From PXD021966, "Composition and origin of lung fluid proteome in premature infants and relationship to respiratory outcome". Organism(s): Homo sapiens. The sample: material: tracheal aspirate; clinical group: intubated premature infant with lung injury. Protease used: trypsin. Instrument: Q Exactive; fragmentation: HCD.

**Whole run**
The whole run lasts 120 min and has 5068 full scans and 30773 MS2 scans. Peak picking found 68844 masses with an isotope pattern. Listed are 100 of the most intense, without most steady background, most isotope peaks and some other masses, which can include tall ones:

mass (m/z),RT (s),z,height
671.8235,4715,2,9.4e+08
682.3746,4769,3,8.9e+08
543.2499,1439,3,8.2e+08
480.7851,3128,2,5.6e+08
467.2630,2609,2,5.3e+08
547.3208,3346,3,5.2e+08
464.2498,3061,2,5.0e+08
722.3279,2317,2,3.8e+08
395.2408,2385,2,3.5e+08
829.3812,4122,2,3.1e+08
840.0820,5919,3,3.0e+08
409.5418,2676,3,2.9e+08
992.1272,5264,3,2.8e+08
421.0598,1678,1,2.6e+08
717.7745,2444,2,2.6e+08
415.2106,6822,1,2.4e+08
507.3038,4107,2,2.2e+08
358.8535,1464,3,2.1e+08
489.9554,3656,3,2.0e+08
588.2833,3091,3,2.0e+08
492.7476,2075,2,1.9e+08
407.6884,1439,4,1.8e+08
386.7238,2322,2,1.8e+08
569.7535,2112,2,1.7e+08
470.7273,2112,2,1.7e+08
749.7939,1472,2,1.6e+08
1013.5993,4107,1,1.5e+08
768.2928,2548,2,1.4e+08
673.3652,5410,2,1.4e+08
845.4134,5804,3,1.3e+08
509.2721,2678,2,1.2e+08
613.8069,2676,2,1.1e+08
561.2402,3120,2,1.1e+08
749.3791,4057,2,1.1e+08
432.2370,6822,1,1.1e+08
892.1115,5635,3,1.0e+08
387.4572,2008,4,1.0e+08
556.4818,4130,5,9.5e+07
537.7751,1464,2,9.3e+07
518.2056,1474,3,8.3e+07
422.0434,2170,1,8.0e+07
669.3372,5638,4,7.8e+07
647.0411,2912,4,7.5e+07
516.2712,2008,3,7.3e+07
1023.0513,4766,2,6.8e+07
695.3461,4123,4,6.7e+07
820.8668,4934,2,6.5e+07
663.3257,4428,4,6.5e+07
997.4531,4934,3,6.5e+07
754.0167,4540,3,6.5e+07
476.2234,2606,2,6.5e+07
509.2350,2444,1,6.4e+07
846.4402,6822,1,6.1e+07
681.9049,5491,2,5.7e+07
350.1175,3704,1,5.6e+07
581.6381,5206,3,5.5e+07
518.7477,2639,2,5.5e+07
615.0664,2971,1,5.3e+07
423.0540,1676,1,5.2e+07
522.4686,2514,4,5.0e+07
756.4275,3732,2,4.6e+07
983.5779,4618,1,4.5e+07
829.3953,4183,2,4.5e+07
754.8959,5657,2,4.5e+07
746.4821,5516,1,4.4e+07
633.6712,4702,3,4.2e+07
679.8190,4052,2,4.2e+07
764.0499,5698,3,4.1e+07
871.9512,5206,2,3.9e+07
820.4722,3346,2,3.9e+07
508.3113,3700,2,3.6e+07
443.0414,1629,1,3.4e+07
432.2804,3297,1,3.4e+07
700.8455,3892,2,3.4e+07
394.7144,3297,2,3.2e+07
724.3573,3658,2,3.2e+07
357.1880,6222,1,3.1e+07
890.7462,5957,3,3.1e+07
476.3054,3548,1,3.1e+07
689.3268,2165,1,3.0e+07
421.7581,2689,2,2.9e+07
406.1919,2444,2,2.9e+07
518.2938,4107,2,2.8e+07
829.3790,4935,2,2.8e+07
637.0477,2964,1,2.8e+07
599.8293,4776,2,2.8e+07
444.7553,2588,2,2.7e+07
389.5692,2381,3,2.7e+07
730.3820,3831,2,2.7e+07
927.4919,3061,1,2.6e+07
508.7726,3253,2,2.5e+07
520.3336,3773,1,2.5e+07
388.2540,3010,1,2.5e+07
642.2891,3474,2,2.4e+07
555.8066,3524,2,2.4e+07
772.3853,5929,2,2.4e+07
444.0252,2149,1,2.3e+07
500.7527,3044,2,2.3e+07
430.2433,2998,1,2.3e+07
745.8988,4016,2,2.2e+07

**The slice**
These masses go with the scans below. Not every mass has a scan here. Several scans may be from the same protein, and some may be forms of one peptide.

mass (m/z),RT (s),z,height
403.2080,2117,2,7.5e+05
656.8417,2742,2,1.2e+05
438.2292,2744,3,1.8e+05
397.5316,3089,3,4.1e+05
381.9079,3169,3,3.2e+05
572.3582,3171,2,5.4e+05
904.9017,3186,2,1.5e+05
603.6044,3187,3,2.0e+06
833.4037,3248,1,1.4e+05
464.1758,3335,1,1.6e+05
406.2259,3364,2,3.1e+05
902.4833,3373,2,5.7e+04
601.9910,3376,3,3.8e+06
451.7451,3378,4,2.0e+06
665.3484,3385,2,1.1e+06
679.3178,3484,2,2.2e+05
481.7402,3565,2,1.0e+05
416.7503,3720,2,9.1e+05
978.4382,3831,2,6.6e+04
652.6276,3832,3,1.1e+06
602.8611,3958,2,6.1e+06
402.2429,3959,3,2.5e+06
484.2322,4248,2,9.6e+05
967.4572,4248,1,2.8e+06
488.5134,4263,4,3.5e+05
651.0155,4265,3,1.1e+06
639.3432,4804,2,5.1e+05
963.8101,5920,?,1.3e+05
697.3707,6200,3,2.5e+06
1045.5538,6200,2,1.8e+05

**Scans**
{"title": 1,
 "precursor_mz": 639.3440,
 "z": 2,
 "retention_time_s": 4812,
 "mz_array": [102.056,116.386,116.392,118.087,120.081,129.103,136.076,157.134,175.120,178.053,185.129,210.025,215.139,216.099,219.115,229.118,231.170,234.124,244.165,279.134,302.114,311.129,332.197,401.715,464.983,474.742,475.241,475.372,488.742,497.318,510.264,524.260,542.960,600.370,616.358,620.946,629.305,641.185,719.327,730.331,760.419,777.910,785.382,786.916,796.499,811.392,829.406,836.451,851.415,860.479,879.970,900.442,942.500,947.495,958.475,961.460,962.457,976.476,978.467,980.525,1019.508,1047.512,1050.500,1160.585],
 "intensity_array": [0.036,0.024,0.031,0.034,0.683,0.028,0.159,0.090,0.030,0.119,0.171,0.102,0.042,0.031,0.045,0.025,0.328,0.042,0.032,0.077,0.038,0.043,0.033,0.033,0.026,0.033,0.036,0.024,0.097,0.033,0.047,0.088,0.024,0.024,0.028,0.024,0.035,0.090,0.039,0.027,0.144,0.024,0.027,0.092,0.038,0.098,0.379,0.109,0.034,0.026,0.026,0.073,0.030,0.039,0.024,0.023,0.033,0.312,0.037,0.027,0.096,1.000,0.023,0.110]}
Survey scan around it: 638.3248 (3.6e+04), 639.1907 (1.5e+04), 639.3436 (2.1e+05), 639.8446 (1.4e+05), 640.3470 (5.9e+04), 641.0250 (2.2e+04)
Assignments:
102.056  a1
118.087  y1
120.081  F immonium
157.134  int AL-CO
185.129  int AL
215.139  a2
219.115  int FA
229.118  int LD
231.170  y2
332.197  int FAL
488.742  b8++
524.260  b9++
730.331  b6
811.392  b7-H2O
829.406  b7
958.475  b8-H2O
976.476  b8
1047.512  b9
1160.585  b10
Best candidate: ELDRDTVFALV, very likely, 95%

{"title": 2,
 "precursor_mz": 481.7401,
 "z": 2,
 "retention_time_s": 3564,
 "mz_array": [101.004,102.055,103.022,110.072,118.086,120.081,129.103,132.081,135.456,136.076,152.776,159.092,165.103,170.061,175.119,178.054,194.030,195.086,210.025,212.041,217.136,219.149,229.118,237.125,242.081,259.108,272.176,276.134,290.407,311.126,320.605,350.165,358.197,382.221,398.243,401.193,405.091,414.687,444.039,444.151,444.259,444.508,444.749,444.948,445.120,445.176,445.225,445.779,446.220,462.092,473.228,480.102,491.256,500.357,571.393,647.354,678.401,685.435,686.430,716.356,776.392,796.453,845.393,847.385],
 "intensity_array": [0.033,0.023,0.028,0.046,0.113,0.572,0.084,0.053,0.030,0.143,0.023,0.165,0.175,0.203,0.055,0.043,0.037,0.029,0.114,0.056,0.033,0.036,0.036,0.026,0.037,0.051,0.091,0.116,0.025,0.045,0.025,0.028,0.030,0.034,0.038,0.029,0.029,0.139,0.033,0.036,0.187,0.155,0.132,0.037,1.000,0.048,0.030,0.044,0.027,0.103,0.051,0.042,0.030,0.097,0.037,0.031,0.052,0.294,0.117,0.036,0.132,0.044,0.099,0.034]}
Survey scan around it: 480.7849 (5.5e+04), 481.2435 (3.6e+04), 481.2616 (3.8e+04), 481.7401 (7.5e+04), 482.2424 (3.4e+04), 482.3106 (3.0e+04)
Assignments:
102.055  E immonium
118.086  y1
120.081  F immonium
159.092  W immonium
229.118  y2-H2O
350.165  b5-NH3++
414.687  b6-NH3++
473.228  precursor-NH3++
491.256  y4
647.354  y5
716.356  b5
776.392  y6
845.393  b6
Best candidate: WERPFEV, very likely, 85%

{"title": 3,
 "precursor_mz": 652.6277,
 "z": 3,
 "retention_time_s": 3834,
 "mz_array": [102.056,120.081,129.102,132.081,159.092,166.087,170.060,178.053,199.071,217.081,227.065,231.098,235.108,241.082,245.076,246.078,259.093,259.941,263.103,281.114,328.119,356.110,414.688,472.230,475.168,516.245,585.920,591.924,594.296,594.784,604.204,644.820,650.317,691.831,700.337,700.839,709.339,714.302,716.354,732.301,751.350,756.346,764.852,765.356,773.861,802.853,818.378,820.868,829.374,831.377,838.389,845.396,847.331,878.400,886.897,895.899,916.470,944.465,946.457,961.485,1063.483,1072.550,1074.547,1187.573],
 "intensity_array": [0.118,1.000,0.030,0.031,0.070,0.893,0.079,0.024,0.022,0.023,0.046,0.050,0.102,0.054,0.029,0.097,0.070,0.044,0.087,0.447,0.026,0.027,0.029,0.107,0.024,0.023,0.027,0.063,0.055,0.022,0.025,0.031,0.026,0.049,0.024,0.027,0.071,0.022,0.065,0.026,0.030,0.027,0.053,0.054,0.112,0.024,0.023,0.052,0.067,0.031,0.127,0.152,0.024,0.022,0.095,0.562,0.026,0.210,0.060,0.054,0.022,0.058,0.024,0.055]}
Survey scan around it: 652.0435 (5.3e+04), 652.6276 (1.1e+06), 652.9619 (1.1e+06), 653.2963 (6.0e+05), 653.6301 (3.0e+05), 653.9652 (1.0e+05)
Assignments:
102.056  E immonium
120.081  F immonium
159.092  W immonium
166.087  y1
199.071  int DT-H2O
217.081  int DT
227.065  int ED-H2O
231.098  int TE
241.082  int EE-H2O
245.076  int ED
259.093  int EE
263.103  y2-H2O
281.114  y2
414.688  b6-NH3++
472.230  b3
475.168  int DTEE
594.296  b9++
644.820  b10++
700.337  b11-H2O++
700.839  b11-H2O++ isotope
709.339  b11++
716.354  b5
764.852  b12-H2O++
765.356  b12-NH3++
773.861  b12++
820.868  y13++
829.374  b13-H2O++
838.389  b13++
845.396  b6
886.897  b14-H2O++
895.899  b14++
916.470  a7
944.465  b7
1072.550  b8
1187.573  b9
Best candidate: WERPFEVKDTEEEDF, near certain, 99%

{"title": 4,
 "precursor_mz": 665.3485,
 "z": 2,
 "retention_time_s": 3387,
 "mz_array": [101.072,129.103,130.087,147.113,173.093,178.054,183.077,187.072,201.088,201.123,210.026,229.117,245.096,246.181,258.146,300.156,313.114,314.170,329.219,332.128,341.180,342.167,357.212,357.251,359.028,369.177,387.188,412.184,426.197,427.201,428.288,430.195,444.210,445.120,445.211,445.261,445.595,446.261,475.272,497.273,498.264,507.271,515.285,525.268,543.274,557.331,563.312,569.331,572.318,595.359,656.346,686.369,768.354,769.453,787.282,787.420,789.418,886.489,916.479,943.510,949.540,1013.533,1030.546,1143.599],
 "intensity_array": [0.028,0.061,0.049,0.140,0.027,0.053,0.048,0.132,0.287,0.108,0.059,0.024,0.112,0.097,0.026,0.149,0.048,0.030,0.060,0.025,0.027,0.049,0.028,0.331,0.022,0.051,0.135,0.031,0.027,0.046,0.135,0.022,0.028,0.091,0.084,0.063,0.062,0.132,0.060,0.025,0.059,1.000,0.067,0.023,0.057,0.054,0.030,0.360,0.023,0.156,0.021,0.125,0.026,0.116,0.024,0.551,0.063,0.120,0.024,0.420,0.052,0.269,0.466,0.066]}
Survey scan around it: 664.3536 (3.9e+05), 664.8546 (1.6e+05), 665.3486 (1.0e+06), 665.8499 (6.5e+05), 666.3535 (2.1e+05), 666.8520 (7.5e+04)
Assignments:
129.103  y1-H2O
130.087  y1-NH3
147.113  y1
173.093  int EA-CO
183.077  int EA-H2O
187.072  b2
201.088  int EA
201.123  int LS
229.117  int DL
258.146  int LSG
300.156  b3
357.212  int LSGV
357.251  y3
369.177  b4-H2O
387.188  b4
426.197  b5-H2O
428.288  y4
444.210  b5
515.285  a6
525.268  b6-H2O
543.274  b6
557.331  y5
563.312  y11-H2O++
572.318  y11++
656.346  precursor-H2O++
686.369  y6
787.420  y7
886.489  y8
943.510  y9
1030.546  y10
Best candidate: ADLSGVTEEAPLK, near certain, 99%

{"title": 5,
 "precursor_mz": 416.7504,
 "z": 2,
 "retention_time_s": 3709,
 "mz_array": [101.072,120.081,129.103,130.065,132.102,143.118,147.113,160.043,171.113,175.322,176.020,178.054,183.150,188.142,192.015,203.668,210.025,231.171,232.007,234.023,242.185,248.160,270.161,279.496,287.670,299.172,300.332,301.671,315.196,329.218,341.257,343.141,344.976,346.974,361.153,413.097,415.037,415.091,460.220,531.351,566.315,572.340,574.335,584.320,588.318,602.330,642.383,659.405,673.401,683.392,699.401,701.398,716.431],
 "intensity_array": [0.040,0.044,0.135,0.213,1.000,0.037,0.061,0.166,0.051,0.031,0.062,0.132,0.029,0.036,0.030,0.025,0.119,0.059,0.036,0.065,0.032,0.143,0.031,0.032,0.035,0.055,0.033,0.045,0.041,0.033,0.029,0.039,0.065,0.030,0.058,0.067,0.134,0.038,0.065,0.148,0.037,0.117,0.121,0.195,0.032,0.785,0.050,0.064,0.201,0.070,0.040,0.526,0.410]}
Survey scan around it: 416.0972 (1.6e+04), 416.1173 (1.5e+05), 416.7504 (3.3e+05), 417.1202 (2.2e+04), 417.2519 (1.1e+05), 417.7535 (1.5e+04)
Assignments:
132.102  y1
231.171  y2
242.185  b2
301.671  b5++
329.218  b3
343.141  int SSW-H2O
361.153  int SSW
460.220  int SSWV
574.335  a5
584.320  b5-H2O
602.330  b5
673.401  a6
683.392  b6-H2O
701.398  b6
Best candidate: KLSSWVL, likely, 75%

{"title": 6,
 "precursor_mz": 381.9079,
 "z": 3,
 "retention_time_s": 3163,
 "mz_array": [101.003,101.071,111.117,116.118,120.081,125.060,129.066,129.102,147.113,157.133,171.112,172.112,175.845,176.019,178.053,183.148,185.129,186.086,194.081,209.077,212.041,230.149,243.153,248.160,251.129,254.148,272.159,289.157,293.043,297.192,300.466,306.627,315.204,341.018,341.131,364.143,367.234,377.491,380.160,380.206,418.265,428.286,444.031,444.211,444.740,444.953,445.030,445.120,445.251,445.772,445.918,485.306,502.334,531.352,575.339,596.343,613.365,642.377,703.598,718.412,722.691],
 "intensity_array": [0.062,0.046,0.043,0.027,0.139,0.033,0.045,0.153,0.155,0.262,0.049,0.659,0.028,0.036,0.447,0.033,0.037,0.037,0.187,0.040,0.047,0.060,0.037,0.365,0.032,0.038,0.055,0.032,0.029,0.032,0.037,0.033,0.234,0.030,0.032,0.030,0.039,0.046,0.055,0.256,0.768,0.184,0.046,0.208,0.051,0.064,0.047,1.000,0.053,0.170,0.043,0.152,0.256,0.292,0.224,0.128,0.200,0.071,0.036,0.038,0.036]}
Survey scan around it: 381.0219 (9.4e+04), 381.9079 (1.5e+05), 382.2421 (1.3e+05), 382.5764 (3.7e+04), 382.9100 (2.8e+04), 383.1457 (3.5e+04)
Assignments:
101.071  Q immonium
129.102  y1-H2O
147.113  y1
230.149  y2-H2O
248.160  y2
254.148  int GIT-H2O
272.159  int GIT
297.192  b3-H2O
315.204  b3
418.265  y4
428.286  b4
485.306  b5
531.352  y5
596.343  b6-NH3
613.365  b6
642.377  y6-NH3
Best candidate: KSVLGQLGITK, near certain, 99%

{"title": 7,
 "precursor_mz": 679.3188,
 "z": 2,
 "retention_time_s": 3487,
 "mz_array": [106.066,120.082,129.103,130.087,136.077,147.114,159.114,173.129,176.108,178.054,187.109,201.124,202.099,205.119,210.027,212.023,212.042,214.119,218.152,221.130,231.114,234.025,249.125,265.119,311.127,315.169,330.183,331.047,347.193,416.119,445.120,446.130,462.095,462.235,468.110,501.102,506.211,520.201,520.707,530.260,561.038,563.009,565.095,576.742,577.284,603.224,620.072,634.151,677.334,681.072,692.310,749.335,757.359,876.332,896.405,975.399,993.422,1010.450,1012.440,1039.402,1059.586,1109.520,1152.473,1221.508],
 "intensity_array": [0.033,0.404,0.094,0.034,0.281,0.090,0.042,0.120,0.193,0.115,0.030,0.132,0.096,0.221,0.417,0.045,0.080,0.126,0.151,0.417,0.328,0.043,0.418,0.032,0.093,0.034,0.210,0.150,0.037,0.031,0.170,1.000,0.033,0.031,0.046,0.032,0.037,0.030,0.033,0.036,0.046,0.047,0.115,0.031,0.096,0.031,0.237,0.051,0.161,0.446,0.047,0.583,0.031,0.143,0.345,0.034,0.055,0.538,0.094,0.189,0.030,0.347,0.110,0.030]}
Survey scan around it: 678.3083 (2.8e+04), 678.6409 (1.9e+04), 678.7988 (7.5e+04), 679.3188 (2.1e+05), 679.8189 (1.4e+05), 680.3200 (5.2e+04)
Assignments:
120.082  F immonium
129.103  y1-H2O
130.087  y1-NH3
147.114  y1
201.124  y2-NH3
214.119  int VN
218.152  y2
221.130  a2
231.114  b2-H2O
249.125  b2
315.169  int TVN
330.183  b3-H2O
347.193  y3
462.235  b4
577.284  y5
692.310  y6
749.335  y7
896.405  y8
1010.450  y9
1109.520  y10
Best candidate: FTVNFGDTEEAK, near certain, 99%

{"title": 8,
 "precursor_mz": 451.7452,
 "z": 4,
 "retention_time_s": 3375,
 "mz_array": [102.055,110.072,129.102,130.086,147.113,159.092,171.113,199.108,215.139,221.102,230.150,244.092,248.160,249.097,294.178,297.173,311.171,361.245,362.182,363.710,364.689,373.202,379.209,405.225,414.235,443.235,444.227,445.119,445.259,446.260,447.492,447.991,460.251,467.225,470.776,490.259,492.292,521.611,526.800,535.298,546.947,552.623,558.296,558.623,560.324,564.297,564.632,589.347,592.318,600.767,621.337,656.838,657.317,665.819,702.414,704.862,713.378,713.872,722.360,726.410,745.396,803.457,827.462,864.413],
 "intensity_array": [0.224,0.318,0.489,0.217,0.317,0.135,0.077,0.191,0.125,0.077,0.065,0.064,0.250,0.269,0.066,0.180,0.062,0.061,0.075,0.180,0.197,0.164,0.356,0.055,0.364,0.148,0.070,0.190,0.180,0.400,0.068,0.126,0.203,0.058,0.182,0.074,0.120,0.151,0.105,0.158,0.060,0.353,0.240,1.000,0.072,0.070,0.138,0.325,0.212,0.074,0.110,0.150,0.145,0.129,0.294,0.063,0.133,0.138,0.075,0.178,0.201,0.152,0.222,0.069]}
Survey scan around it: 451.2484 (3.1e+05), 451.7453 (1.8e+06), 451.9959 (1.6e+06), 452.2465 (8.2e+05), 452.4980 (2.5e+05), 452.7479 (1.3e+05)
Assignments:
102.055  E immonium
110.072  H immonium
129.102  y1-H2O
130.086  y1-NH3
147.113  y1
215.139  int LT
230.150  y2-H2O
244.092  int EN
248.160  y2
311.171  b5++
361.245  y3
362.182  b3-NH3
363.710  y6++
379.209  b3
405.225  y7-H2O++
414.235  y7++
447.492  precursor-NH3++++
467.225  int LTHD
470.776  y8++
492.292  b4
521.611  y13+++
535.298  y9++
564.297  y14+++
564.632  y14+++ isotope
589.347  y5
592.318  y10++
621.337  b5
656.838  y11++
657.317  b11-NH3++
665.819  b11++
704.862  y12-NH3++
713.378  y12++
722.360  b12++
726.410  y6
827.462  y7
864.413  b7
Best candidate: LQHLENELTHDIITK, near certain, 99%

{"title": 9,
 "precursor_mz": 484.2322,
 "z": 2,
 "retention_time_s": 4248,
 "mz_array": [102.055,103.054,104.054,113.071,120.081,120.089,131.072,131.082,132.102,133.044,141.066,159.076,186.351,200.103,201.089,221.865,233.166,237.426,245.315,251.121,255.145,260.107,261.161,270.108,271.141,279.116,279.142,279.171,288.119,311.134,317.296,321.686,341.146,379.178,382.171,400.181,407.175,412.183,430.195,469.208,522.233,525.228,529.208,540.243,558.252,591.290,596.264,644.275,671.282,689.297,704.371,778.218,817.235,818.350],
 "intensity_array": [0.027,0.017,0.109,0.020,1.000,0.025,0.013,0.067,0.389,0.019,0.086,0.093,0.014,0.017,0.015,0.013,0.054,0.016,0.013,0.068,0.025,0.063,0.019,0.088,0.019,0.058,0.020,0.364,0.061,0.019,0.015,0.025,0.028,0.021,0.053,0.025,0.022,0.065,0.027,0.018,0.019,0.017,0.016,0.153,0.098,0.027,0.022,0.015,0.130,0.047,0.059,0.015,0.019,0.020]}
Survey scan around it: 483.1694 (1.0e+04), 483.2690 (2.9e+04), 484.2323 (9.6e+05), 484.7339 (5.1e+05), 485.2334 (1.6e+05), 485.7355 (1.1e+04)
Assignments:
102.055  E immonium
104.054  M immonium
120.081  F immonium
131.082  a2
132.102  y1
141.066  b2-H2O
159.076  b2
200.103  int AAG
201.089  int EA
251.121  int MF-CO
260.107  int GAM
261.161  y2-H2O
270.108  b3-H2O
271.141  int AAGA
279.116  int MF
279.171  y2
288.119  b3
341.146  b4-H2O
407.175  int GAMF
412.183  b5-H2O
430.195  b5
469.208  b6-H2O
540.243  b7-H2O
558.252  b7
671.282  b8-H2O
689.297  b8
818.350  b9-H2O
Best candidate: GTEAAGAMFL, near certain, 99%

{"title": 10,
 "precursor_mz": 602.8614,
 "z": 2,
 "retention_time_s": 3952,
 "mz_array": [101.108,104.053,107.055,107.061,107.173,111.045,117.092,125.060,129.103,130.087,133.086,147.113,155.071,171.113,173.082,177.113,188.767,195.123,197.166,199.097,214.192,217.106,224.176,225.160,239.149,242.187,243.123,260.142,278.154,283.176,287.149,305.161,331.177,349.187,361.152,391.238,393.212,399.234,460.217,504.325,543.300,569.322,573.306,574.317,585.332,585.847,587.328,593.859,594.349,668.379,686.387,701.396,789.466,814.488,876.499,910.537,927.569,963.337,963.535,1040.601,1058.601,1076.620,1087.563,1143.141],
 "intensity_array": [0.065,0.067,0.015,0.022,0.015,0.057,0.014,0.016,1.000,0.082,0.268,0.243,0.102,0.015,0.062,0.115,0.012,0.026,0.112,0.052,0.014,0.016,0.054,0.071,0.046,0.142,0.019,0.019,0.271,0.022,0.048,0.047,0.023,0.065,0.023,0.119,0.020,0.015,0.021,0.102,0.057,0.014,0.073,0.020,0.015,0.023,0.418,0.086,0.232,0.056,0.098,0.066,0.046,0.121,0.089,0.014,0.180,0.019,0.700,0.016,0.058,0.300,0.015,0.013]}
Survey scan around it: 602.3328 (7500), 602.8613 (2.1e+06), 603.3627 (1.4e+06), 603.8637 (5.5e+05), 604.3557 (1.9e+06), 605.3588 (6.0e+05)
Assignments:
101.108  a1
104.053  M immonium
129.103  y1-H2O
130.087  y1-NH3
147.113  y1
214.192  a2
224.176  b2-H2O
225.160  b2-NH3
242.187  b2
260.142  y2-H2O
278.154  y2
361.152  int SSW
391.238  y3
399.234  b7-NH3++
460.217  int SSWV
504.325  y4
593.859  precursor-H2O++
594.349  precursor-NH3++
701.396  b6
789.466  y6
814.488  b7
876.499  y7
910.537  b8-NH3
927.569  b8
963.535  y8
1040.601  b9-H2O
1058.601  b9
1076.620  y9
Best candidate: KLSSWVLLMK, near certain, 99%

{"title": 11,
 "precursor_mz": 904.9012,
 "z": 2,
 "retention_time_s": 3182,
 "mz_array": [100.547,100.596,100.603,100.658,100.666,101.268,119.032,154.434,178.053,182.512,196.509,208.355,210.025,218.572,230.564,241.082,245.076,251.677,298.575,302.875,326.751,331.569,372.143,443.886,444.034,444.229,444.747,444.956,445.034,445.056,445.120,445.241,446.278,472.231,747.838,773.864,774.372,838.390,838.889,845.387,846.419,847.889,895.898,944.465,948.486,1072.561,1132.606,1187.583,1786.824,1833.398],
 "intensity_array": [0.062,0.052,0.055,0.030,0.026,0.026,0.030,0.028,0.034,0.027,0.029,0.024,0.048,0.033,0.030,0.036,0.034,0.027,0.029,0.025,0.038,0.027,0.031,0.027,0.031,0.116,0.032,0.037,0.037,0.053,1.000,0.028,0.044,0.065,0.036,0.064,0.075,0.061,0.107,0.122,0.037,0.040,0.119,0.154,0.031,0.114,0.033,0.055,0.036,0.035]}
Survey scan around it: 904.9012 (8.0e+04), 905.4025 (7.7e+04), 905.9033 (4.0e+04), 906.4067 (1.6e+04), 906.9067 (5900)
Relative to scan 3, the neutral mass is about 147.07 Da lighter. Recurring here: that scan's b3, b7, b8, b9, b12++ and b13++.
Assignments:
245.076  y2-H2O
472.231  b3
773.864  b12++
774.372  b12++ isotope
838.390  b13++
838.889  b13++ isotope
895.898  precursor-H2O++
944.465  b7
1072.561  b8
1187.583  b9
Best candidate: WERPFEVKDTEEED, near certain, 99%

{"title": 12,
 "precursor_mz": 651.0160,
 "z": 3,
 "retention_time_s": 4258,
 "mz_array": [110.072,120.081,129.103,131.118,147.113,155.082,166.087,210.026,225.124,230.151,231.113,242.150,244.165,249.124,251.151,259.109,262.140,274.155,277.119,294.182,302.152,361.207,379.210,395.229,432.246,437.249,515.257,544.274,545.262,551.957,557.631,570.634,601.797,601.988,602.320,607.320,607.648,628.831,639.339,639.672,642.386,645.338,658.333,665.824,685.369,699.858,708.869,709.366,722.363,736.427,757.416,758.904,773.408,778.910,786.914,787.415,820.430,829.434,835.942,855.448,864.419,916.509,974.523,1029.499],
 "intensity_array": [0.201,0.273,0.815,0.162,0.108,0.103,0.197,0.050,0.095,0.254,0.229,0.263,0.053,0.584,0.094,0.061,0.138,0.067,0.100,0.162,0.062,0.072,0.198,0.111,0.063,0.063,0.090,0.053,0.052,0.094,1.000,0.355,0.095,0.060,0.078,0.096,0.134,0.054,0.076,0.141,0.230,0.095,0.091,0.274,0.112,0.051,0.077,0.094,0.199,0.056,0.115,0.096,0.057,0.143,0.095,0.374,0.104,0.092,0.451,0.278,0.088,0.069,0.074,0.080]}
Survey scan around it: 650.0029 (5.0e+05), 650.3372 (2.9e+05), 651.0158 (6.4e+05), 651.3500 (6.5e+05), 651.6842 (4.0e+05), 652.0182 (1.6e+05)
Compared with scan 8, this peptide measures about 147.07 Da heavier. The peaks in common include scan 8's b3, b7, b11++ and b12++. Moved by the same mass, divided by the ion's charge: scan 8's y1 to 294.182 (y2 here), y2 to 395.229 (y3 here), y5 to 736.427 (y6 here), y6++ to 437.249 (y7++ here), y7 to 974.523 (y8 here).
Assignments:
110.072  H immonium
120.081  F immonium
166.087  y1
225.124  b2-NH3
242.150  b2
294.182  y2
379.210  b3
395.229  y3
437.249  y7++
570.634  y14+++
645.338  precursor-NH3+++
665.824  b11++
722.363  b12++
736.427  y6
778.910  b13++
786.914  y13++
820.430  b14-H2O++
829.434  b14++
855.448  y14++
864.419  b7
974.523  y8
Best candidate: LQHLENELTHDIITKF, near certain, 99%

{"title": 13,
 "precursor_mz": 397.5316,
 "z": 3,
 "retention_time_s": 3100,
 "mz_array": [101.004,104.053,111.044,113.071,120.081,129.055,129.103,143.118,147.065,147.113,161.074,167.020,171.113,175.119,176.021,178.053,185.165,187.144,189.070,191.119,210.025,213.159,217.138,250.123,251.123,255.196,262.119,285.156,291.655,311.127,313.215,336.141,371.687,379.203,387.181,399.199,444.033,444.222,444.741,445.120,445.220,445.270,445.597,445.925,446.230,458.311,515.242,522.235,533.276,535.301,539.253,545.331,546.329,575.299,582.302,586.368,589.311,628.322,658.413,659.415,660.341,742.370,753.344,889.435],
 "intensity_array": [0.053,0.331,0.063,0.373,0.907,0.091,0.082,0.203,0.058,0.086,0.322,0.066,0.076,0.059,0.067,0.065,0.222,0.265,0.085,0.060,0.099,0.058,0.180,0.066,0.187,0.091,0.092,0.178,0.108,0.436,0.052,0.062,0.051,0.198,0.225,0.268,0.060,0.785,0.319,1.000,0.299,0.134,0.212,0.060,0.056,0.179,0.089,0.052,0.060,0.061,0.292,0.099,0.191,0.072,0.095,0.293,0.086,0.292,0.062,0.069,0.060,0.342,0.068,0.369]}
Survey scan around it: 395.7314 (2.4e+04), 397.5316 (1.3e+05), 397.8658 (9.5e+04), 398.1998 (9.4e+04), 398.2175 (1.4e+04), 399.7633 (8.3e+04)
Assignments:
104.053  M immonium
120.081  F immonium
129.103  y1-H2O
143.118  a2
147.113  y1
171.113  b2
250.123  y2
336.141  int GMF
371.687  y6++
387.181  y3
445.220  y7++
515.242  y4
539.253  y9++
628.322  y5
742.370  y6
889.435  y7
Best candidate: LGMFNIQHCK, near certain, 99%

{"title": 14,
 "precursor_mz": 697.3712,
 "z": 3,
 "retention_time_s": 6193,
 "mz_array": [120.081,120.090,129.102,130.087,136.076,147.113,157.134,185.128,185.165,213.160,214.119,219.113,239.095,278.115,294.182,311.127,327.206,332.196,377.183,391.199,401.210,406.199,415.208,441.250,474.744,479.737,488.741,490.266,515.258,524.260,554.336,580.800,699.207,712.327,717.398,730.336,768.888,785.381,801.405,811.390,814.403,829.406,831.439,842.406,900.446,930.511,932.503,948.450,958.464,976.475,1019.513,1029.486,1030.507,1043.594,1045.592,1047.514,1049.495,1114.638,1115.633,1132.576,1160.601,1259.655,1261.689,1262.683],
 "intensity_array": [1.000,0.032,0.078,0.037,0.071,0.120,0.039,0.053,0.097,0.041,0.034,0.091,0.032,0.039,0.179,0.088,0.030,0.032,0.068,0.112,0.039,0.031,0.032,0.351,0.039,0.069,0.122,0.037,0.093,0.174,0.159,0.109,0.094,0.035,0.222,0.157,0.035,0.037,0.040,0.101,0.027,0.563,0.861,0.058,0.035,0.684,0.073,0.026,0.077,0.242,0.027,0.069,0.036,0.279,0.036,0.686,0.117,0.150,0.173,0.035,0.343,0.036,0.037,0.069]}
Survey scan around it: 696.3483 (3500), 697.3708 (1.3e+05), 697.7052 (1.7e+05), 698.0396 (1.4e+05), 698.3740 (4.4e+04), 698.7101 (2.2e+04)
Relative to scan 1, the neutral mass is about 812.42 Da heavier. Shared peaks include that scan's b6, b7, b8, b8++, b9, b9++ and b10. Shifted by that mass: that scan's y1 to 930.511 (y7 here), y2 to 1043.594 (y8 here).
Assignments:
120.081  F immonium
129.102  y1-H2O
130.087  y1-NH3
136.076  Y immonium
147.113  y1
157.134  int AL-CO
185.128  int AL
185.165  int LV-CO
213.160  int LV
214.119  int VN
219.113  int FA
278.115  int NY
294.182  y2
327.206  int LVN
332.196  int FAL
377.183  int VNY
391.199  int NYI
406.199  b7-H2O++
415.208  b7++
441.250  y3
479.737  b8-H2O++
488.741  b8++
490.266  int LVNY
515.258  b9-H2O++
524.260  b9++
554.336  y4
580.800  b10++
712.327  b6-H2O
717.398  y5
730.336  b6
768.888  b13++
811.390  b7-H2O
829.406  b7
831.439  y6
930.511  y7
958.464  b8-H2O
976.475  b8
1019.513  a9
1043.594  y8
1047.514  b9
1114.638  y9
1115.633  y9 isotope
1160.601  b10
1259.655  b11
1261.689  y10
Best candidate: ELDRDTVFALVNYIFFK, near certain, 99%

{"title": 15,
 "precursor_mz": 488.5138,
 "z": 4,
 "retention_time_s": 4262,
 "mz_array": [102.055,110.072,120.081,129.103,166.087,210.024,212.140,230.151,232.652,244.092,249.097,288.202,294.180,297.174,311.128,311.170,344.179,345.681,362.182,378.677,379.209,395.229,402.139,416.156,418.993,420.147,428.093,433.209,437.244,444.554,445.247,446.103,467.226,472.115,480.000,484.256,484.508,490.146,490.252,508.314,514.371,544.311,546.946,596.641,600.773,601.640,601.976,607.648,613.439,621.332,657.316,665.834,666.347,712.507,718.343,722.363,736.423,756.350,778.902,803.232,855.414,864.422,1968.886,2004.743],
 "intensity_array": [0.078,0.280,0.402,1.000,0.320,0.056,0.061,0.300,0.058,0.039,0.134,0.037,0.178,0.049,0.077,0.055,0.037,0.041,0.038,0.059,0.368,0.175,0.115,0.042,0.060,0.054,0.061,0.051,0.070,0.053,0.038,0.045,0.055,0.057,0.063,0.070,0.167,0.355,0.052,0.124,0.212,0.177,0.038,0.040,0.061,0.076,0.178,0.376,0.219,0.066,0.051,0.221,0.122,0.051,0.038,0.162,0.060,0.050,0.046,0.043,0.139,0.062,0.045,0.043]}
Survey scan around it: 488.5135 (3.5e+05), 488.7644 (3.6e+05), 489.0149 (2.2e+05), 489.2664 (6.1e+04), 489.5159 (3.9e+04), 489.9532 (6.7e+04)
Same neutral mass as scan 12, at another charge and at about the same time. Recurring here: scan 12's b7, b12++, b13++, y1, y2, y3, y6 and y7++.
Assignments:
102.055  E immonium
110.072  H immonium
120.081  F immonium
166.087  y1
294.180  y2
311.170  b5++
344.179  int ELT
362.182  b3-NH3
379.209  b3
395.229  y3
437.244  y7++
467.226  int LTHD
484.256  precursor-NH3++++
508.314  y4
544.311  y9++
621.332  b5
657.316  b11-NH3++
718.343  b6-NH3
722.363  b12++
736.423  y6
778.902  b13++
864.422  b7
Best candidate: LQHLENELTHDIITKF, near certain, 99%

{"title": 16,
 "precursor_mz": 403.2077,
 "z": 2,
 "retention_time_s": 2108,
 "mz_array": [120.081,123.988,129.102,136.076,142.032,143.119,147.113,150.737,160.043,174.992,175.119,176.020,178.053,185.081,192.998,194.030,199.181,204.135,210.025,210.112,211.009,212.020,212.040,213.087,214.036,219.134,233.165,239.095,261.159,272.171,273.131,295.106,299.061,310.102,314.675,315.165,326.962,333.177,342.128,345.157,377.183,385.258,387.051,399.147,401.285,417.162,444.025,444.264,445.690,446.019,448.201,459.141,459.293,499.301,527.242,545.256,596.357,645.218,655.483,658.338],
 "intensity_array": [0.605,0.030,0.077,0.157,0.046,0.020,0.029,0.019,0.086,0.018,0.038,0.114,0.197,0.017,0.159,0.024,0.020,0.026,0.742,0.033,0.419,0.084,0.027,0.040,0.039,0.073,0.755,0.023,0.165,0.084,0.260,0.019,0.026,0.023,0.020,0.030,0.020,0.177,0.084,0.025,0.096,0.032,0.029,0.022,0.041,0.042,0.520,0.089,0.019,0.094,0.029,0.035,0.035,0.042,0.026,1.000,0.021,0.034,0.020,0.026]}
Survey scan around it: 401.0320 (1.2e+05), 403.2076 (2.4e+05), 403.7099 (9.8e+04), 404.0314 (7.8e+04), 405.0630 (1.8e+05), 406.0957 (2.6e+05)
Assignments:
120.081  F immonium
129.102  y1-H2O
147.113  y1
204.135  y2
213.087  int PD
233.165  a2
261.159  b2
273.131  y5++
315.165  y3-H2O
333.177  y3
342.128  int PDE
399.147  int PDEG
448.201  y4
527.242  y5-H2O
545.256  y5
658.338  y6
Best candidate: FLPDEGK, near certain, 99%

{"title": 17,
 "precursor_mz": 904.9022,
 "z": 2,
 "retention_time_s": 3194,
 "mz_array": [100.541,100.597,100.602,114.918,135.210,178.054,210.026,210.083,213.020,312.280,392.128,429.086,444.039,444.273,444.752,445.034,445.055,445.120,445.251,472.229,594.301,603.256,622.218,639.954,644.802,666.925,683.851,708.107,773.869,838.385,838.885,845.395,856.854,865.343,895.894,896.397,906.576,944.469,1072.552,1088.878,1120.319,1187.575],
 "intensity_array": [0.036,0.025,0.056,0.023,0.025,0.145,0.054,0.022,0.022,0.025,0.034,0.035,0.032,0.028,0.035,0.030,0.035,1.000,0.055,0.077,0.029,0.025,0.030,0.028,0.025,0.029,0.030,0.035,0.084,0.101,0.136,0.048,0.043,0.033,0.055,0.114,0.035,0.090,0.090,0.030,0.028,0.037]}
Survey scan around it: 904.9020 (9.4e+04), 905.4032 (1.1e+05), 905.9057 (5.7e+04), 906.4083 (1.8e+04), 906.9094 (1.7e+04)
The same precursor as scan 11 and at about the same time. Shared peaks include that scan's b3, b7, b8, b9, b12++ and b13++.
Assignments:
392.128  y3
472.229  b3
594.301  b9++
622.218  y5
773.869  b12++
838.385  b13++
838.885  b13++ isotope
845.395  b6
865.343  y7
895.894  precursor-H2O++
896.397  precursor-NH3++
944.469  b7
1072.552  b8
1187.575  b9
Best candidate: WERPFEVKDTEEED, near certain, 99%

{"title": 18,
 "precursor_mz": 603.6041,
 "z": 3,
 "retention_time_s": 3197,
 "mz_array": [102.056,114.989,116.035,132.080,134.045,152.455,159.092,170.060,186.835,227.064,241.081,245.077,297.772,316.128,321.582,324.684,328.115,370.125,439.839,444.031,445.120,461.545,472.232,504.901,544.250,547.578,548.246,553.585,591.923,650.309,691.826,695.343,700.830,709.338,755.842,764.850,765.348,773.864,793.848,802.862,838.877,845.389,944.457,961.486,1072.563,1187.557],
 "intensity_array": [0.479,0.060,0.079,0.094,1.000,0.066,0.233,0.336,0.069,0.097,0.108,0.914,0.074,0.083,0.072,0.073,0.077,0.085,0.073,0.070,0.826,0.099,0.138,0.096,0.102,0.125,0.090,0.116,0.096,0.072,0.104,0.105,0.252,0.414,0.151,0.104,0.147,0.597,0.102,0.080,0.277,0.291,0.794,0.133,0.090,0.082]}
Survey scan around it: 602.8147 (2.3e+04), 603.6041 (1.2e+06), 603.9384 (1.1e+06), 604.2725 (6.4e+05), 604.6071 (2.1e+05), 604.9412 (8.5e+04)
Same neutral mass as scan 17, in a different charge state and at about the same time. The peaks in common include that scan's b3, b6, b7, b8 and b12++.
Assignments:
102.056  E immonium
116.035  y1-H2O
134.045  y1
159.092  W immonium
245.077  y2-H2O
316.128  b2
472.232  b3
700.830  b11-NH3++
709.338  b11++
764.850  b12-H2O++
765.348  b12-NH3++
773.864  b12++
802.862  y13-H2O++
845.389  b6
944.457  b7
1072.563  b8
Best candidate: WERPFEVKDTEEED, near certain, 99%

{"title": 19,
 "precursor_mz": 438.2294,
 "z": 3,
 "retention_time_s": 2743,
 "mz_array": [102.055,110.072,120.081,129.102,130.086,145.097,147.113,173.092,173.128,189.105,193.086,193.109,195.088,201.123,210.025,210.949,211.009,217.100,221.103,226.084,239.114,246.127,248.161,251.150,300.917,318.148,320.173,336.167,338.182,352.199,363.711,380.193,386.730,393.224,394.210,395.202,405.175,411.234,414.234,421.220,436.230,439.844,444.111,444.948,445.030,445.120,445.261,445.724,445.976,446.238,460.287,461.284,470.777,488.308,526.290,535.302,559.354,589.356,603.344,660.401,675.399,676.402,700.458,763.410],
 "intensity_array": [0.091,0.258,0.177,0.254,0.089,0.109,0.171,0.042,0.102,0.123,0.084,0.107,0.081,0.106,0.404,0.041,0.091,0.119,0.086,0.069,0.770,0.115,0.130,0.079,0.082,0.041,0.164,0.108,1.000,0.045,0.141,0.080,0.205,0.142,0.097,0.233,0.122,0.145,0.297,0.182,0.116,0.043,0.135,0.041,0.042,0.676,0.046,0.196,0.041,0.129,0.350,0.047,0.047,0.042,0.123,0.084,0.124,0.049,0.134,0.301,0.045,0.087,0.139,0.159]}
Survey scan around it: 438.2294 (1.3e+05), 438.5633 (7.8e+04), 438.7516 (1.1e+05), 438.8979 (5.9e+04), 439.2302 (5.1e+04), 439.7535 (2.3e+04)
Compared with scan 8, this peptide measures about 491.29 Da lighter. Shared peaks include scan 8's y1, y2, y5, y6++, y7++, y8++ and y9++.
Assignments:
102.055  a1
110.072  H immonium
129.102  y1-H2O
130.086  y1-NH3
147.113  y1
226.084  b2-H2O
248.161  y2
363.711  y6++
414.234  y7++
470.777  y8++
526.290  y9-H2O++
535.302  y9++
589.356  y5
Best candidate: ENELTHDIITK, near certain, 99%

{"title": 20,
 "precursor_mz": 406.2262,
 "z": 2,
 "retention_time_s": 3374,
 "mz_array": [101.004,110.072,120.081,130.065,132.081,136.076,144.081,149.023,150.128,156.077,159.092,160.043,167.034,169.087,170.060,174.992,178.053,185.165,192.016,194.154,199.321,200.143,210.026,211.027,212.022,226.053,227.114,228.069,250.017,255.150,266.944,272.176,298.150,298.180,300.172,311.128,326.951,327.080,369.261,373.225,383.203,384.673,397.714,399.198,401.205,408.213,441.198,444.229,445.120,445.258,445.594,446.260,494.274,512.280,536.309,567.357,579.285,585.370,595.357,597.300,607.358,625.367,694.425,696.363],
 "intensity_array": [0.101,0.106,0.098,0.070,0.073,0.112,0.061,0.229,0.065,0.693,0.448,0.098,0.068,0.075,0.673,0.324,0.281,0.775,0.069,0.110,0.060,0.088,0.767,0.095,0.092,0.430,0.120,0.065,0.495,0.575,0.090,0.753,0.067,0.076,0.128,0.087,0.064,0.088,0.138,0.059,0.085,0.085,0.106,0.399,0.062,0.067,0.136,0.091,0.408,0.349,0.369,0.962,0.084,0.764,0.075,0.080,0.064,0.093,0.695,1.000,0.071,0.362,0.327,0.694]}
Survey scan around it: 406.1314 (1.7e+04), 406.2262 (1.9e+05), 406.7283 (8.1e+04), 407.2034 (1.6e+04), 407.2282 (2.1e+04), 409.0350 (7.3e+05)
Assignments:
110.072  H immonium
156.077  y1
159.092  W immonium
227.114  y2
272.176  a2
298.150  y3
300.172  b2
397.714  precursor-NH3++
399.198  y4
494.274  y5-H2O
512.280  y5
607.358  y6-H2O
625.367  y6
Best candidate: WILTAAH, toss-up, 50%; else WLLTAAH, toss-up, 50%

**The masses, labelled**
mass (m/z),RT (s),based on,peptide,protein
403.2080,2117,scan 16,FLPDEGK,SERPINA1
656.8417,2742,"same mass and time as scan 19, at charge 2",ENELTHDIITK,SERPINA1
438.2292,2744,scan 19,ENELTHDIITK,SERPINA1
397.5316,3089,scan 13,LGMFNIQHCK,SERPINA1
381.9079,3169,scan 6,KSVLGQLGITK,SERPINA1
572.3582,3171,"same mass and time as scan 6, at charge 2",KSVLGQLGITK,SERPINA1
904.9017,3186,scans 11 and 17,WERPFEVKDTEEED,SERPINA1
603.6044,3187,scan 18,WERPFEVKDTEEED,SERPINA1
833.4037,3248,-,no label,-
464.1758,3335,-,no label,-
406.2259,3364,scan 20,WILTAAH (I or L uncertain),CFI (or a close relative)
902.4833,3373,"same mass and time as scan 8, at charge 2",LQHLENELTHDIITK,SERPINA1
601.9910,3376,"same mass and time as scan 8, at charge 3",LQHLENELTHDIITK,SERPINA1
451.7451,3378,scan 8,LQHLENELTHDIITK,SERPINA1
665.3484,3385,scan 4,ADLSGVTEEAPLK,SERPINA1
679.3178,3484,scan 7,FTVNFGDTEEAK,SERPINA1
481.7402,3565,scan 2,WERPFEV,SERPINA1
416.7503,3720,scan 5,KLSSWVL (uncertain),"SERPINA1, if the peptide is right"
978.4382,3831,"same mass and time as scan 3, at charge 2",WERPFEVKDTEEEDF,SERPINA1
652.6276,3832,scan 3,WERPFEVKDTEEEDF,SERPINA1
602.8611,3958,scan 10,KLSSWVLLMK,SERPINA1
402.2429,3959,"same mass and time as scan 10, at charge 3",KLSSWVLLMK,SERPINA1
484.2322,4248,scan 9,GTEAAGAMFL,SERPINA1
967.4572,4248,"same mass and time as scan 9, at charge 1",GTEAAGAMFL,SERPINA1
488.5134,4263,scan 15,LQHLENELTHDIITKF,SERPINA1
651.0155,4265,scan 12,LQHLENELTHDIITKF,SERPINA1
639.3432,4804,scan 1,ELDRDTVFALV,SERPINA1
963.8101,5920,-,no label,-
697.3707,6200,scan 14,ELDRDTVFALVNYIFFK,SERPINA1
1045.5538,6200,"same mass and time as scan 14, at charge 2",ELDRDTVFALVNYIFFK,SERPINA1

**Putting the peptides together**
- Scans 1, 2, 3, 4, 6, 7, 8, 9, 10, 11, 12, 13, 14, 15, 16, 17, 18 and 19: 15 peptides of Alpha-1-antitrypsin (SERPINA1, P01009). These scans cover residues 167-178, 199-215, 218-232, 248-267, 277-299, 324-334, 340-352 and 368-377 of its 418 residues. Scan 5 may belong here too.